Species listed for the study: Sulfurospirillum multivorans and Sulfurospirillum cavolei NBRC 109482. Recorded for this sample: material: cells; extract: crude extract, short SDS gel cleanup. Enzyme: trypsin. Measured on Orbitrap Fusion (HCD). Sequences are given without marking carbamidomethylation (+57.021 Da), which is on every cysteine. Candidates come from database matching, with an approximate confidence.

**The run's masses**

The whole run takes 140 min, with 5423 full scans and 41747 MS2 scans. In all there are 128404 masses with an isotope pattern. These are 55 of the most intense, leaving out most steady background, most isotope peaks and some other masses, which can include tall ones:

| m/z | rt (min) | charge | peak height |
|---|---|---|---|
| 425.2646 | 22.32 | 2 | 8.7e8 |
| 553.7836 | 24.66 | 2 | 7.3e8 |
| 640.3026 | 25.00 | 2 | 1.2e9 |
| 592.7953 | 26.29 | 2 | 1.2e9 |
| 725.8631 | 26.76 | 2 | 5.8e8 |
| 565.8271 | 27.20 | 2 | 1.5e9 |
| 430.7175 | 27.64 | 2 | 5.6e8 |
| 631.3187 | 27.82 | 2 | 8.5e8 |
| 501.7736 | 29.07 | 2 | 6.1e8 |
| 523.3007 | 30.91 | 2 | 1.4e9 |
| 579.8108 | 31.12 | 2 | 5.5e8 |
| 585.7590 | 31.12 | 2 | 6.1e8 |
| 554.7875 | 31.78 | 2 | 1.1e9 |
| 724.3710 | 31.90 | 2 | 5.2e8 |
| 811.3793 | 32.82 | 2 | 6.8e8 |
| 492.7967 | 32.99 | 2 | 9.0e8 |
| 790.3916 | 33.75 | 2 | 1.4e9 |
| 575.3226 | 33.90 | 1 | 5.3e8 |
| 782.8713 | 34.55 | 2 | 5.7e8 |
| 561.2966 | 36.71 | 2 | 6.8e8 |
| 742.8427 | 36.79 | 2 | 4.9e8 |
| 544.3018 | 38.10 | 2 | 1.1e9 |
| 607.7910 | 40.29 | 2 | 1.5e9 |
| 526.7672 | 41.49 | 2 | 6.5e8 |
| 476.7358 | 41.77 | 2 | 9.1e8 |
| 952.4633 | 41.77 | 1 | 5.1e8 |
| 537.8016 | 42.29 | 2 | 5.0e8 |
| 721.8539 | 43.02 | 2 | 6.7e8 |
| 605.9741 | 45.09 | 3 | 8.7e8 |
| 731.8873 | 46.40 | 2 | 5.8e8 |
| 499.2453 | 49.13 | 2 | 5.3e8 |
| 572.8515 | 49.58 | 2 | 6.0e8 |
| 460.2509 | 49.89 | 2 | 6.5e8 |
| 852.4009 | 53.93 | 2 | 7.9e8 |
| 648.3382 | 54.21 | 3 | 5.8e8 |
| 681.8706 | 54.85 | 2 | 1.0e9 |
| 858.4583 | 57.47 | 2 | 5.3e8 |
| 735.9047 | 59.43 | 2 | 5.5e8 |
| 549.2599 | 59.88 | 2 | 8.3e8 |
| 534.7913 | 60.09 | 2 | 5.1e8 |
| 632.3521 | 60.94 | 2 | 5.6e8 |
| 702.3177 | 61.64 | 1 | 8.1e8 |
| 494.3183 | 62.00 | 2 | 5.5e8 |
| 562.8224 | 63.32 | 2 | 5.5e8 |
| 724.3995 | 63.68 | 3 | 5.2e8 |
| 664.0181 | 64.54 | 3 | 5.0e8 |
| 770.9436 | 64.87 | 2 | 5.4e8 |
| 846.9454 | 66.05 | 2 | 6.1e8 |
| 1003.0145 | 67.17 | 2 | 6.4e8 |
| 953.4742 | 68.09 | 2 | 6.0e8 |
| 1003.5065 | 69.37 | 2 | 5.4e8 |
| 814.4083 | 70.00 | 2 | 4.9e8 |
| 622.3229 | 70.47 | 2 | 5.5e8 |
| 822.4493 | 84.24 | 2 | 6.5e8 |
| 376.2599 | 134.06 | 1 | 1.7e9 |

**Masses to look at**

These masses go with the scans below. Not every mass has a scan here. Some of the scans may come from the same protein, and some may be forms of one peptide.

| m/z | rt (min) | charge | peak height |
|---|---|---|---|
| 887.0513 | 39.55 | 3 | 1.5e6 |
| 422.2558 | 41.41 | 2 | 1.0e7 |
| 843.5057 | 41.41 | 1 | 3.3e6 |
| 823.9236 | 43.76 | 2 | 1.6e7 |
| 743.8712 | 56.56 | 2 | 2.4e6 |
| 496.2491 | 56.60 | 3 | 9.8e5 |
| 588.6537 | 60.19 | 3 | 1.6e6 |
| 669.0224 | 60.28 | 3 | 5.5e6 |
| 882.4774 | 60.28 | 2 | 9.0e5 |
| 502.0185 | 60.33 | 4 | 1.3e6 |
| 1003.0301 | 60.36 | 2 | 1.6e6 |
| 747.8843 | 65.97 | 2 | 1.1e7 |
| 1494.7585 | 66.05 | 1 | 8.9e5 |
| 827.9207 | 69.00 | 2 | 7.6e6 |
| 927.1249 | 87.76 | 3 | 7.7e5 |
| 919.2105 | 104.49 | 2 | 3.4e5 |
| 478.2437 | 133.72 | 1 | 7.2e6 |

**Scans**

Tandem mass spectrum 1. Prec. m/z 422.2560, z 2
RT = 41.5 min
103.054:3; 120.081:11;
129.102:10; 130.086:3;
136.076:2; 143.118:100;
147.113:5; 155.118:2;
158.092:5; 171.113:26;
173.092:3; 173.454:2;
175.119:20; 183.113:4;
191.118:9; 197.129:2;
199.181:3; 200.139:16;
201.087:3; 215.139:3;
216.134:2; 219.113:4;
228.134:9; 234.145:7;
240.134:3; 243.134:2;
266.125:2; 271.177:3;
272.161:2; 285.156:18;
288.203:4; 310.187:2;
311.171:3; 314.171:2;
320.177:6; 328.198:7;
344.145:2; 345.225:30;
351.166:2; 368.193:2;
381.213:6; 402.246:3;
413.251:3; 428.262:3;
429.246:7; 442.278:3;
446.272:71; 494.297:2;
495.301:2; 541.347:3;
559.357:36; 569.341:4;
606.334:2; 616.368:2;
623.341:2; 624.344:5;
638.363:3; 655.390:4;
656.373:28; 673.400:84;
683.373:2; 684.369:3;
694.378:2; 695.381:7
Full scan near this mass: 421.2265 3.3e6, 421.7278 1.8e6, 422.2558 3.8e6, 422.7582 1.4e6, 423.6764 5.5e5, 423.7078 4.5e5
Possible peptides:
1) GLNLTGLR (almost certain, 99%)
Annotation: 143.118 = a(2), 158.092 = y(1)-NH3, 171.113 = b(2), 175.119 = y(1), 197.129 = internal-LT-H2O, 200.139 = internal-LN-CO, 215.139 = internal-LT, 228.134 = internal-LN, 271.177 = y(2)-NH3, 272.161 = internal-LTG, 285.156 = b(3), 288.203 = y(2), 328.198 = y(3)-NH3, 345.225 = y(3), 381.213 = b(4)-NH3, 413.251 = p-H2O++, 428.262 = y(4)-H2O, 429.246 = y(4)-NH3, 446.272 = y(4), 541.347 = y(5)-H2O, 559.357 = y(5), 655.390 = y(6)-H2O, 656.373 = y(6)-NH3, 673.400 = y(6)

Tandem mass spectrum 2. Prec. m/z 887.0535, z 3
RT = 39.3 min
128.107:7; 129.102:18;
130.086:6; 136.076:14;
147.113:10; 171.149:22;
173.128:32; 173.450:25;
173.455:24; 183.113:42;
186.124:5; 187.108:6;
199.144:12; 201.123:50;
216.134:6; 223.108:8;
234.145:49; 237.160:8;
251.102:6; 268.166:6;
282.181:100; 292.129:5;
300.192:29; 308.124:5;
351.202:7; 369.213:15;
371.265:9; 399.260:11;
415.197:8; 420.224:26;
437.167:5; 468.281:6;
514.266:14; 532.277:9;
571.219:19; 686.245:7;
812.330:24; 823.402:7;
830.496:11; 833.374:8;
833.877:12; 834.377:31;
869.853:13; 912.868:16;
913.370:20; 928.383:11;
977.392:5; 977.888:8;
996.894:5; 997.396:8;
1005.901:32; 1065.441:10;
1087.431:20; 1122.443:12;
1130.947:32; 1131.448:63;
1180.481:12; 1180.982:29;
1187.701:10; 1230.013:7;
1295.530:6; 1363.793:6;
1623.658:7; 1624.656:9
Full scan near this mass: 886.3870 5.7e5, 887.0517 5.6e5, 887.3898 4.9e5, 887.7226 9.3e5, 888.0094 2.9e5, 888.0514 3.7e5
Possible peptides: no reliable match

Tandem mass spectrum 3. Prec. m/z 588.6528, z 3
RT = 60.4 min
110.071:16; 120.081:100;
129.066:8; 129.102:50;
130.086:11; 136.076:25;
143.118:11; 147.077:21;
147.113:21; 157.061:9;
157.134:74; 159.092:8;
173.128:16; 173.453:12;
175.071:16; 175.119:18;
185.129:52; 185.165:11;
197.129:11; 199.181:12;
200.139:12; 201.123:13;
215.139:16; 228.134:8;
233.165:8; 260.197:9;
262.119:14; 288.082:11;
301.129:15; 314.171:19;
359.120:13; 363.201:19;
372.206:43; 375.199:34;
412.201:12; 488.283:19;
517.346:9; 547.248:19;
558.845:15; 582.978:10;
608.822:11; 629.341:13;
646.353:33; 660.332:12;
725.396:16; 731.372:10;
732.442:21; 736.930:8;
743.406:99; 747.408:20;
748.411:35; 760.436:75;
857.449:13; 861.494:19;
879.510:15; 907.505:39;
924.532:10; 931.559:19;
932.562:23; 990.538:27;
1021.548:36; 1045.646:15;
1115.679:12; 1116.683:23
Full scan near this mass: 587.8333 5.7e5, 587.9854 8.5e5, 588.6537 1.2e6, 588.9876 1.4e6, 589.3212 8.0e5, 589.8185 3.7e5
Possible peptides:
1) IREFTLFNPGTLGGGGK (highly likely, 90%)
Annotation: 120.081 = immonium F, 129.102 = y(1)-H2O, 130.086 = y(1)-NH3, 147.113 = y(1), 197.129 = internal-TL-H2O, 215.139 = internal-TL, 228.134 = internal-LGG, 262.119 = internal-FN, 363.201 = y(9)-H2O++, 372.206 = y(9)++, 375.199 = y(5), 488.283 = y(6), 582.978 = p-NH3+++, 629.341 = b(5)-H2O, 646.353 = y(8), 725.396 = y(9)-H2O, 732.442 = a(6), 743.406 = y(9), 760.436 = b(6), 857.449 = y(10), 879.510 = a(7), 907.505 = b(7), 1021.548 = b(8)

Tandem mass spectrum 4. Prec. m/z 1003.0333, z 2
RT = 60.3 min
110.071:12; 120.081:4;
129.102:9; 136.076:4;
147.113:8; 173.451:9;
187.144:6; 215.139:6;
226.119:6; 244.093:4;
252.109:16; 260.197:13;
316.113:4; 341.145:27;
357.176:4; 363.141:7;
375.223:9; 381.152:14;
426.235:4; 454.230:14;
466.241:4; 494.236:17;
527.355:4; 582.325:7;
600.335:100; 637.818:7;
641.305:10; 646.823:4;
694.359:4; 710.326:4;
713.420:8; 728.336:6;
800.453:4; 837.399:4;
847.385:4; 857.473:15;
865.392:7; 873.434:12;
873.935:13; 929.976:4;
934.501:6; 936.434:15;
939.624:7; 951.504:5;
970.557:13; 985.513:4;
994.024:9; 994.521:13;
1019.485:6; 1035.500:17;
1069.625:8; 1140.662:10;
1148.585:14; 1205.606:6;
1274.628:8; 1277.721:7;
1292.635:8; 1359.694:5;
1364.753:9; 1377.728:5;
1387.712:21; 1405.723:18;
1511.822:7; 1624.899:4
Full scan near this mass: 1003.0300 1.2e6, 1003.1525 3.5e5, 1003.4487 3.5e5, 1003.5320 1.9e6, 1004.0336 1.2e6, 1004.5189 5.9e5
Possible peptides:
1) HNEIFSHAVLGSIPQDLK (almost certain, 99%)
Annotation: 110.071 = immonium H, 120.081 = immonium F, 129.102 = y(1)-H2O, 147.113 = y(1), 226.119 = internal-PQ, 244.093 = internal-NE, 252.109 = b(2), 260.197 = y(2), 341.145 = internal-PQD, 357.176 = internal-NEI, 363.141 = b(3)-H2O, 375.223 = y(3), 381.152 = b(3), 426.235 = internal-SIPQ, 454.230 = internal-IPQD, 466.241 = a(4), 494.236 = b(4), 582.325 = y(5)-H2O, 600.335 = y(5), 637.818 = b(12)-H2O++, 641.305 = b(5), 646.823 = b(12)++, 694.359 = b(13)-H2O++, 710.326 = b(6)-H2O, 713.420 = y(6), 728.336 = b(6), 800.453 = y(7), 837.399 = a(7), 847.385 = b(7)-H2O, 857.473 = y(8), 865.392 = b(7), 873.434 = b(16)++, 873.935 = b(16)++ isotope, 929.976 = b(17)++, 934.501 = y(17)++, 936.434 = b(8), 970.557 = y(9), 994.024 = p-H2O++, 994.521 = p-NH3++, 1035.500 = b(9), 1069.625 = y(10), 1140.662 = y(11), 1148.585 = b(10), 1205.606 = b(11), 1274.628 = b(12)-H2O, 1277.721 = y(12), 1292.635 = b(12), 1364.753 = y(13), 1377.728 = a(13), 1387.712 = b(13)-H2O, 1405.723 = b(13), 1511.822 = y(14), 1624.899 = y(15)

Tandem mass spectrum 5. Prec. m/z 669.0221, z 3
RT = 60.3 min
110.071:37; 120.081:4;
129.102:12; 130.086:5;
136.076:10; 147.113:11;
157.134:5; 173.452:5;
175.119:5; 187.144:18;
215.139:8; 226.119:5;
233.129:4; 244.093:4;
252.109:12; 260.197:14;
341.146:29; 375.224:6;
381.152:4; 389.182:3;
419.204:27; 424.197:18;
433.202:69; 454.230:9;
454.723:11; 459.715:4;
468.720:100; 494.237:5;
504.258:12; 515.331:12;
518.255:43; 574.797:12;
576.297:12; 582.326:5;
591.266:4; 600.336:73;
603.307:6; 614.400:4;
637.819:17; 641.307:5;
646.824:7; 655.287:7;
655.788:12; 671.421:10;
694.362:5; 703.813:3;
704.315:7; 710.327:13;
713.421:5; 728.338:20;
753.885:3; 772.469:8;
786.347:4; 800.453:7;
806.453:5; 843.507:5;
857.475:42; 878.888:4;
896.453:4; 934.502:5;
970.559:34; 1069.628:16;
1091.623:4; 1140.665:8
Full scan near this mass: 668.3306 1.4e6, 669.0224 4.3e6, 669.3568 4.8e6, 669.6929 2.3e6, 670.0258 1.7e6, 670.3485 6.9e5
The same neutral mass as scan 4, in a different charge state and at about the same time. Shared peaks include scan 4's y(5), y(6), y(7), y(8), y(9), y(10), y(11) and y(17)++.
Possible peptides:
1) HNEIFSHAVLGSIPQDLK (almost certain, 99%)
Annotation: 110.071 = immonium H, 120.081 = immonium F, 129.102 = y(1)-H2O, 130.086 = y(1)-NH3, 147.113 = y(1), 226.119 = internal-PQ, 244.093 = internal-NE, 252.109 = b(2), 260.197 = y(2), 341.146 = internal-PQD, 375.224 = y(3), 381.152 = b(3), 424.197 = b(7)-H2O++, 433.202 = b(7)++, 454.230 = internal-IPQD, 459.715 = b(8)-H2O++, 468.720 = b(8)++, 494.237 = b(4), 518.255 = b(9)++, 574.797 = b(10)++, 582.326 = y(5)-H2O, 600.336 = y(5), 603.307 = b(11)++, 637.819 = b(12)-H2O++, 641.307 = b(5), 646.824 = b(12)++, 694.362 = b(13)-H2O++, 710.327 = b(6)-H2O, 713.421 = y(6), 728.338 = b(6), 800.453 = y(7), 857.475 = y(8), 934.502 = y(17)++, 970.559 = y(9), 1069.628 = y(10), 1140.665 = y(11)
Further peaks fit a co-eluting peptide: MESHNHPSFIEPYQGAATGVGGILR, 4+, precursor 667.83. Ions: 175.119 = y(1), 515.331 = y(5), 614.400 = y(6), 671.421 = y(7), 772.469 = y(8), 843.507 = y(9)

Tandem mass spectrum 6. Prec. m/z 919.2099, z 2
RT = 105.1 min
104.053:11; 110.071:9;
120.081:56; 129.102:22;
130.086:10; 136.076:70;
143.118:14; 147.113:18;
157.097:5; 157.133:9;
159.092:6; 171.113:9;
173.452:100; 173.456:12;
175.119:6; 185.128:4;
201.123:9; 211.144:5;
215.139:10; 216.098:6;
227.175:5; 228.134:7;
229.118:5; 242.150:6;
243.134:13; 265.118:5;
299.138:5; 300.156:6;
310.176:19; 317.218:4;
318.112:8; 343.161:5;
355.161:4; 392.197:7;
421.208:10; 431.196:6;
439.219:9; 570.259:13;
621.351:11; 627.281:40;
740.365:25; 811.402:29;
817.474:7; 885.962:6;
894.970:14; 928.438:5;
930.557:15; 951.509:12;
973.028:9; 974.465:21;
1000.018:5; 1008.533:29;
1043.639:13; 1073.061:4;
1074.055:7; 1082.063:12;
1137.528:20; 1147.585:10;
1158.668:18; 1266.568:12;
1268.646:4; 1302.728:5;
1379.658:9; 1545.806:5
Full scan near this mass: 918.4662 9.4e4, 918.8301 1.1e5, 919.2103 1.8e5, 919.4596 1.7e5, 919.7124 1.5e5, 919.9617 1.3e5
Possible peptides: unknown

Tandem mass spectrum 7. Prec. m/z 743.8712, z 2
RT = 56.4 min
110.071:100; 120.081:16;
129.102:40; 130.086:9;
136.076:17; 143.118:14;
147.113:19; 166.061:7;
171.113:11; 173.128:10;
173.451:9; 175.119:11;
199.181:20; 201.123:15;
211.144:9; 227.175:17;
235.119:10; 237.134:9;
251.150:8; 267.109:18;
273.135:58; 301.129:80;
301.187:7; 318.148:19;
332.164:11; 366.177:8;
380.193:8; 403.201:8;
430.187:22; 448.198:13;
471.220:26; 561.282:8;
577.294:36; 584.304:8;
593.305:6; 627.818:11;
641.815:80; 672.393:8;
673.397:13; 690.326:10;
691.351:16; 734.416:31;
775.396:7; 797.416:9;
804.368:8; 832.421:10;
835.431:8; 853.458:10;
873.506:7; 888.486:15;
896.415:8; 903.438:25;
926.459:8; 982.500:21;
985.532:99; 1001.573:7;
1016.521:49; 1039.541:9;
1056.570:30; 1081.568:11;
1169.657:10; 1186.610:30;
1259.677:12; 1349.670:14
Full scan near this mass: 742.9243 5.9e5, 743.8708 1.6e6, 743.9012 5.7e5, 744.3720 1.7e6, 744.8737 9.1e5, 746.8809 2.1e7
Possible peptides:
1) HYFLEGGVLHEVS (almost certain, 99%)
Annotation: 110.071 = immonium H, 120.081 = immonium F, 136.076 = immonium Y, 251.150 = internal-LH, 267.109 = internal-HE, 273.135 = a(2), 301.129 = b(2), 366.177 = internal-HEV, 380.193 = internal-LHE, 430.187 = b(3)-H2O, 448.198 = b(3), 471.220 = y(4), 561.282 = b(4), 577.294 = b(10)++, 584.304 = y(5), 641.815 = b(11)++, 690.326 = b(5), 691.351 = b(12)++, 797.416 = y(8), 804.368 = b(7), 903.438 = b(8), 926.459 = y(9), 1016.521 = b(9), 1039.541 = y(10), 1186.610 = y(11), 1349.670 = y(12)

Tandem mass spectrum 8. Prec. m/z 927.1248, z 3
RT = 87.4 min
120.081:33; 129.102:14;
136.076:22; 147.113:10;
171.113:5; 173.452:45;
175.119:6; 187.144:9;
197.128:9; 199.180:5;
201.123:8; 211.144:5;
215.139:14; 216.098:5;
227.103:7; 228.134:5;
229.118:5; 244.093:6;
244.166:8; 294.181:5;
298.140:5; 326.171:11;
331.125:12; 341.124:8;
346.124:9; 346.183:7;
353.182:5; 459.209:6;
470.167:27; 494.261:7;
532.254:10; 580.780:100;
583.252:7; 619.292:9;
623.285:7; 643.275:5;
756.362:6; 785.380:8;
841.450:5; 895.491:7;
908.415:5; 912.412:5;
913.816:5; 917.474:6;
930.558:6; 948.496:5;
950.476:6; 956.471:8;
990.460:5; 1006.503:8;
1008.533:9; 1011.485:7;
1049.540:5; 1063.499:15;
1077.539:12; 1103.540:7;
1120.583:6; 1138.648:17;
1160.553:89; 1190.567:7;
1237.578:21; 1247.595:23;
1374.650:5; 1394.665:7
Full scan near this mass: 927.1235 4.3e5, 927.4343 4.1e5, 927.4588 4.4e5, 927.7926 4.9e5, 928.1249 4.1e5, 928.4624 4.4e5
Possible peptides:
1) IGSYAMIAGAAALSQDVPPFCLAEGNR (highly likely, 90%)
Annotation: 120.081 = immonium F, 136.076 = immonium Y, 171.113 = b(2), 175.119 = y(1), 197.128 = internal-VP, 201.123 = internal-LS, 216.098 = internal-SQ, 244.093 = internal-QD, 294.181 = internal-VPP, 331.125 = internal-SQD, 346.183 = y(3), 532.254 = y(9)++, 580.780 = y(10)++, 623.285 = b(6), 1006.503 = b(11), 1049.540 = a(12), 1063.499 = y(9), 1077.539 = b(12), 1160.553 = y(10), 1374.650 = y(12)

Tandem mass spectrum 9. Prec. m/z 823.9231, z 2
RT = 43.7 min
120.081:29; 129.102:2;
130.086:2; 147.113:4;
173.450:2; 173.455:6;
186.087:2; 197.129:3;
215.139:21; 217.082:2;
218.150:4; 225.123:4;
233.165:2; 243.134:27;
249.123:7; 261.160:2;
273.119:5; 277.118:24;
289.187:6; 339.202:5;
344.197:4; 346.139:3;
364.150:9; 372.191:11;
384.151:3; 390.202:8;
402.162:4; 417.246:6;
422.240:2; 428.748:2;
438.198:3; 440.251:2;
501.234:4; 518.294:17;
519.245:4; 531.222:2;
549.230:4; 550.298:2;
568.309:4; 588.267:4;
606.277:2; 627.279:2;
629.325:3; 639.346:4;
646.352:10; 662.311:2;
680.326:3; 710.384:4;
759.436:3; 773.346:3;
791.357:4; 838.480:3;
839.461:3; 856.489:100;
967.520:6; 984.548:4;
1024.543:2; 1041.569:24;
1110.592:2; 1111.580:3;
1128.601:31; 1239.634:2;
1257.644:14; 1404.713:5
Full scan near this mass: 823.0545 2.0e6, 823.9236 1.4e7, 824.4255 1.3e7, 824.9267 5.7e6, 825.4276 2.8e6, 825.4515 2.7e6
Possible peptides:
1) ELFESGQPLQTQAAK (almost certain, 99%)
Annotation: 120.081 = immonium F, 129.102 = y(1)-H2O, 130.086 = y(1)-NH3, 147.113 = y(1), 186.087 = internal-GQ, 215.139 = a(2), 217.082 = internal-ES, 218.150 = y(2), 225.123 = b(2)-H2O, 233.165 = internal-LF-CO, 243.134 = b(2), 249.123 = internal-FE-CO, 261.160 = internal-LF, 273.119 = internal-SGQ, 277.118 = internal-FE, 289.187 = y(3), 339.202 = internal-QPL, 346.139 = internal-FES-H2O, 364.150 = internal-FES, 372.191 = b(3)-H2O, 390.202 = b(3), 402.162 = internal-ESGQ, 417.246 = y(4), 428.748 = y(8)++, 440.251 = internal-PLQT, 501.234 = b(4)-H2O, 518.294 = y(5), 519.245 = b(4), 568.309 = internal-PLQTQ, 588.267 = b(5)-H2O, 606.277 = b(5), 629.325 = y(12)++, 639.346 = internal-PLQTQA, 646.352 = y(6), 759.436 = y(7), 773.346 = b(7)-H2O, 791.357 = b(7), 838.480 = y(8)-H2O, 839.461 = y(8)-NH3, 856.489 = y(8), 967.520 = y(9)-NH3, 984.548 = y(9), 1024.543 = y(10)-NH3, 1041.569 = y(10), 1110.592 = y(11)-H2O, 1111.580 = y(11)-NH3, 1128.601 = y(11), 1239.634 = y(12)-H2O, 1257.644 = y(12), 1404.713 = y(13)

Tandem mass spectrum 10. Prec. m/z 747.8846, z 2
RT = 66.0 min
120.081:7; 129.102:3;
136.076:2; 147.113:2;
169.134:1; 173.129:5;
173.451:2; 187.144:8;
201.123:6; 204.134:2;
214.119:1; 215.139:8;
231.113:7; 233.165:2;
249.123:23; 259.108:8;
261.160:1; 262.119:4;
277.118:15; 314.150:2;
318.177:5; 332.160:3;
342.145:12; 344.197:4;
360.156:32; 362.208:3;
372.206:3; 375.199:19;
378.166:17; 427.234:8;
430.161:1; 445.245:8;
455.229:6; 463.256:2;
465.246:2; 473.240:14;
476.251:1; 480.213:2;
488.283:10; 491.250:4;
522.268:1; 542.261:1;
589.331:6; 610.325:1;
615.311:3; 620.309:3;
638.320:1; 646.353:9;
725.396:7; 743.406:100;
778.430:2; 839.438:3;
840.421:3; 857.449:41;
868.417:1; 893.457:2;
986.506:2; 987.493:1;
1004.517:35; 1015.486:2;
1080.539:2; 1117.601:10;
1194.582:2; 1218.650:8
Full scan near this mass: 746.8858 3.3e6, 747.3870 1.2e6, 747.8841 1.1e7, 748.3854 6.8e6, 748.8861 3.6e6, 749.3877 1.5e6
Compared with scan 3, this peptide measures about 269.18 Da lighter. The peaks in common include scan 3's y(1), y(5), y(6), y(8), y(9), y(9)++ and y(10). Moved by the same mass: scan 3's b(6) to 491.250 (b(4) here), b(7) to 638.320 (b(5) here).
Possible peptides:
1) EFTLFNPGTLGGGGK (almost certain, 99%)
Annotation: 120.081 = immonium F, 129.102 = y(1)-H2O, 147.113 = y(1), 187.144 = internal-TL-CO, 204.134 = y(2), 215.139 = internal-TL, 233.165 = internal-LF-CO, 249.123 = a(2), 259.108 = b(2)-H2O, 261.160 = internal-LF, 262.119 = internal-FN, 277.118 = b(2), 318.177 = y(4), 344.197 = internal-FTL-H2O, 360.156 = b(3)-H2O, 362.208 = internal-FTL, 372.206 = y(9)++, 375.199 = y(5), 378.166 = b(3), 463.256 = a(4), 473.240 = b(4)-H2O, 476.251 = internal-TLFN, 488.283 = y(6), 491.250 = b(4), 589.331 = y(7), 610.325 = a(5), 620.309 = b(5)-H2O, 638.320 = b(5), 646.353 = y(8), 725.396 = y(9)-H2O, 743.406 = y(9), 839.438 = y(10)-H2O, 840.421 = y(10)-NH3, 857.449 = y(10), 986.506 = y(11)-H2O, 987.493 = y(11)-NH3, 1004.517 = y(11), 1117.601 = y(12), 1218.650 = y(13)

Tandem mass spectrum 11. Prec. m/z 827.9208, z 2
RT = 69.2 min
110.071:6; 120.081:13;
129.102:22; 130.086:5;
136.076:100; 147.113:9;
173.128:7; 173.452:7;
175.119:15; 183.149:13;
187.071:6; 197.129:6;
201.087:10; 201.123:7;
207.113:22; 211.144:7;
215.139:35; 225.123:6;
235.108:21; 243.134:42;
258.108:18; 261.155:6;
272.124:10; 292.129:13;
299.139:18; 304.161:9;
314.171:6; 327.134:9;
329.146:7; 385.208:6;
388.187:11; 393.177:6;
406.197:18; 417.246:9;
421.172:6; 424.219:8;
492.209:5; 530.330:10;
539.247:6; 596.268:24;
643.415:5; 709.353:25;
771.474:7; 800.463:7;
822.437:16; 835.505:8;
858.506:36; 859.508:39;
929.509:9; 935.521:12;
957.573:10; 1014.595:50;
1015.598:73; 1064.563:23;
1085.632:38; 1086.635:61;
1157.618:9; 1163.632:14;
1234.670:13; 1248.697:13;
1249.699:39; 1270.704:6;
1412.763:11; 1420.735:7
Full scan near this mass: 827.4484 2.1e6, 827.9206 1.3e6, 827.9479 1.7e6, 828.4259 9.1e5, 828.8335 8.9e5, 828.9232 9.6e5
Possible peptides:
1) YAGEAVELIIGDYNK (almost certain, 99%)
Annotation: 129.102 = y(1)-H2O, 130.086 = y(1)-NH3, 136.076 = immonium Y, 147.113 = y(1), 207.113 = a(2), 235.108 = b(2), 258.108 = internal-AGE, 261.155 = y(2), 292.129 = b(3), 329.146 = internal-AGEA, 393.177 = a(4), 421.172 = b(4), 424.219 = y(3), 492.209 = b(5), 539.247 = y(4), 596.268 = y(5), 709.353 = y(6), 822.437 = y(7), 935.521 = y(8), 1064.563 = y(9), 1163.632 = y(10), 1234.670 = y(11), 1420.735 = y(13)
Further peaks fit a co-eluting peptide: ELYYAGVSQILIER, 2+, precursor 827.45. Ions: 175.119 = y(1), 243.134 = b(2), 304.161 = y(2), 406.197 = b(3), 417.246 = y(3), 530.330 = y(4), 643.415 = y(5), 771.474 = y(6), 858.506 = y(7), 957.573 = y(8), 1014.595 = y(9), 1085.632 = y(10), 1248.697 = y(11)

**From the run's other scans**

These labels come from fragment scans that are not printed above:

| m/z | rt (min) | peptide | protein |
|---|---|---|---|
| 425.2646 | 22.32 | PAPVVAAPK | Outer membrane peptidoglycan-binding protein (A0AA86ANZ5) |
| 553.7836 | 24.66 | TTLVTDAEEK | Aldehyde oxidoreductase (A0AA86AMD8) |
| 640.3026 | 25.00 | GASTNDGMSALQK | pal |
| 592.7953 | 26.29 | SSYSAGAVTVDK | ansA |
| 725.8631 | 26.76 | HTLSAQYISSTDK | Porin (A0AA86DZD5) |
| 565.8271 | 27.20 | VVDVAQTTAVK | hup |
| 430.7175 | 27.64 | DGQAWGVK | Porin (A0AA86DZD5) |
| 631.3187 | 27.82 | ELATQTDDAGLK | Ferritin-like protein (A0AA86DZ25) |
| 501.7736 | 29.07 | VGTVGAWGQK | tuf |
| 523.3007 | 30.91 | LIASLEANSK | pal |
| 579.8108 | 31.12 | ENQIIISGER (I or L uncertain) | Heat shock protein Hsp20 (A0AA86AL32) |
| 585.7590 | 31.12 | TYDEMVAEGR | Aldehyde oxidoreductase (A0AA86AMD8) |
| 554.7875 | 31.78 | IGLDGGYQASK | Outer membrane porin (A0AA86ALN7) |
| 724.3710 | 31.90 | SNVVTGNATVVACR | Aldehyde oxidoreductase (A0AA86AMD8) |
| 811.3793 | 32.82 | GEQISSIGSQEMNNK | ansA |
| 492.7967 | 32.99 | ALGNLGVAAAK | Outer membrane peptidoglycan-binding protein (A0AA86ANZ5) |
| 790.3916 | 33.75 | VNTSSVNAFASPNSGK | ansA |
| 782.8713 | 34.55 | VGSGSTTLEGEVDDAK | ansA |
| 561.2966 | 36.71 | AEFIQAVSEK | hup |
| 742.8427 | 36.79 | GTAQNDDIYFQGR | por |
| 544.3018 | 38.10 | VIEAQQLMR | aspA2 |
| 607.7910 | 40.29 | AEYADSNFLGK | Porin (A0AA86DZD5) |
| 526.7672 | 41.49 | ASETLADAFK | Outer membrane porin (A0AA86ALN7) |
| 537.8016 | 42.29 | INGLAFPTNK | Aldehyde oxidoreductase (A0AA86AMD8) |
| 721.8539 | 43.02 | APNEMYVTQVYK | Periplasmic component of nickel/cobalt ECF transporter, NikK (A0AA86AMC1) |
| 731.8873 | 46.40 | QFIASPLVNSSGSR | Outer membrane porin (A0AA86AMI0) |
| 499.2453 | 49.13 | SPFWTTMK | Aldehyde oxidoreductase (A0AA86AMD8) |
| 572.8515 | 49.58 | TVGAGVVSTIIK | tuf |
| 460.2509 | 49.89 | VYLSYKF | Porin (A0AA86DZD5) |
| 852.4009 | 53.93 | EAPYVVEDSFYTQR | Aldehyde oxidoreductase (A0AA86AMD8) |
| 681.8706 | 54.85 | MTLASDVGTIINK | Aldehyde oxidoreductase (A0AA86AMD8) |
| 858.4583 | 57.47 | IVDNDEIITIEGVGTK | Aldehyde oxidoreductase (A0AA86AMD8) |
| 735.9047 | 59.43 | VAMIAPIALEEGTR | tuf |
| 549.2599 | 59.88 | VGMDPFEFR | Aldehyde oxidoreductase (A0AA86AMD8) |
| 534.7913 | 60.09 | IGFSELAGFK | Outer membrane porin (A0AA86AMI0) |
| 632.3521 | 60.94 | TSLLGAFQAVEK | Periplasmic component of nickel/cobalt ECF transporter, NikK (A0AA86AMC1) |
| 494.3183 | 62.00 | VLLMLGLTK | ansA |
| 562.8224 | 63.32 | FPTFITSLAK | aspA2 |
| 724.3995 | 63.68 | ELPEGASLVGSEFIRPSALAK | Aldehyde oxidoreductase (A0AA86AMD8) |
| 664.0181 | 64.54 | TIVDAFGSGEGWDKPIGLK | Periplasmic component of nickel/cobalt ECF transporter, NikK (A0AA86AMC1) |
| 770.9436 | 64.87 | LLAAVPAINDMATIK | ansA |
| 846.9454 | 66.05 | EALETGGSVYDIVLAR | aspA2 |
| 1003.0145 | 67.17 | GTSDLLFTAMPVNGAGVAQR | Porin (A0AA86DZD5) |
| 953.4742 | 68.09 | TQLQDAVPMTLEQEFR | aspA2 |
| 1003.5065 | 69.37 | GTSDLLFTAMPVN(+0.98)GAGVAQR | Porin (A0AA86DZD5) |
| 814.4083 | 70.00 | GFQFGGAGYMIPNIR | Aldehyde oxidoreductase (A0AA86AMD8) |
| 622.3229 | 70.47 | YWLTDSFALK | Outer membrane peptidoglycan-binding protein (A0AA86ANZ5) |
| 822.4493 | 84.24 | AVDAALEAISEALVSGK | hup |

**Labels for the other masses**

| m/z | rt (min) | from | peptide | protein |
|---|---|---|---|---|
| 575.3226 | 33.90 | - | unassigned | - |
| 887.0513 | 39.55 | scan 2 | unassigned | - |
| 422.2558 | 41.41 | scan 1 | GLNLTGLR | lpxA |
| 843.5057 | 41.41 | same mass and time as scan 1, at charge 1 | GLNLTGLR | lpxA |
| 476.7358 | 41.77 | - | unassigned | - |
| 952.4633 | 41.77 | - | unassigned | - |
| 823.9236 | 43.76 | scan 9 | ELFESGQPLQTQAAK | lpxA |
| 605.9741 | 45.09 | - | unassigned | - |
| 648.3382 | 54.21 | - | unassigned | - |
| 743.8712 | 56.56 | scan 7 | HYFLEGGVLHEVS | Cell division transporter, ATP-binding protein FtsE (A0AA86AKB5) |
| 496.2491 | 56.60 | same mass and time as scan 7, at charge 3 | HYFLEGGVLHEVS | Cell division transporter, ATP-binding protein FtsE (A0AA86AKB5) |
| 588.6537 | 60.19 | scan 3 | IREFTLFNPGTLGGGGK | lpxA |
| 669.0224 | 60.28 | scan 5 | HNEIFSHAVLGSIPQDLK | lpxA |
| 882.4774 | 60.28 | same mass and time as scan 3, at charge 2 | IREFTLFNPGTLGGGGK | lpxA |
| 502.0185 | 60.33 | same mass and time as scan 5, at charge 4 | HNEIFSHAVLGSIPQDLK | lpxA |
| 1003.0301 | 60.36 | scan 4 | HNEIFSHAVLGSIPQDLK | lpxA |
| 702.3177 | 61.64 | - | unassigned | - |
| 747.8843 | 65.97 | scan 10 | EFTLFNPGTLGGGGK | lpxA |
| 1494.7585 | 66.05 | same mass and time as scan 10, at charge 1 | EFTLFNPGTLGGGGK | lpxA |
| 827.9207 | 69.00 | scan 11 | YAGEAVELIIGDYNK | lpxA |
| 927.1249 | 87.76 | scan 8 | IGSYAMIAGAAALSQDVPPFCLAEGNR | lpxA |
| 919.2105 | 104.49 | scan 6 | unassigned | - |
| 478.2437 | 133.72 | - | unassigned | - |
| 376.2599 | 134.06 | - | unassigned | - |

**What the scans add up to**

- Scans 1, 3, 4, 5, 8, 9, 10 and 11: 7 peptides of Acyl-[acyl-carrier-protein]--UDP-N-acetylglucosamine O-acyltransferase (lpxA, A0AA86DX29). These scans cover residues 55-104, 161-187, 192-199 and 216-230 of its 263 residues.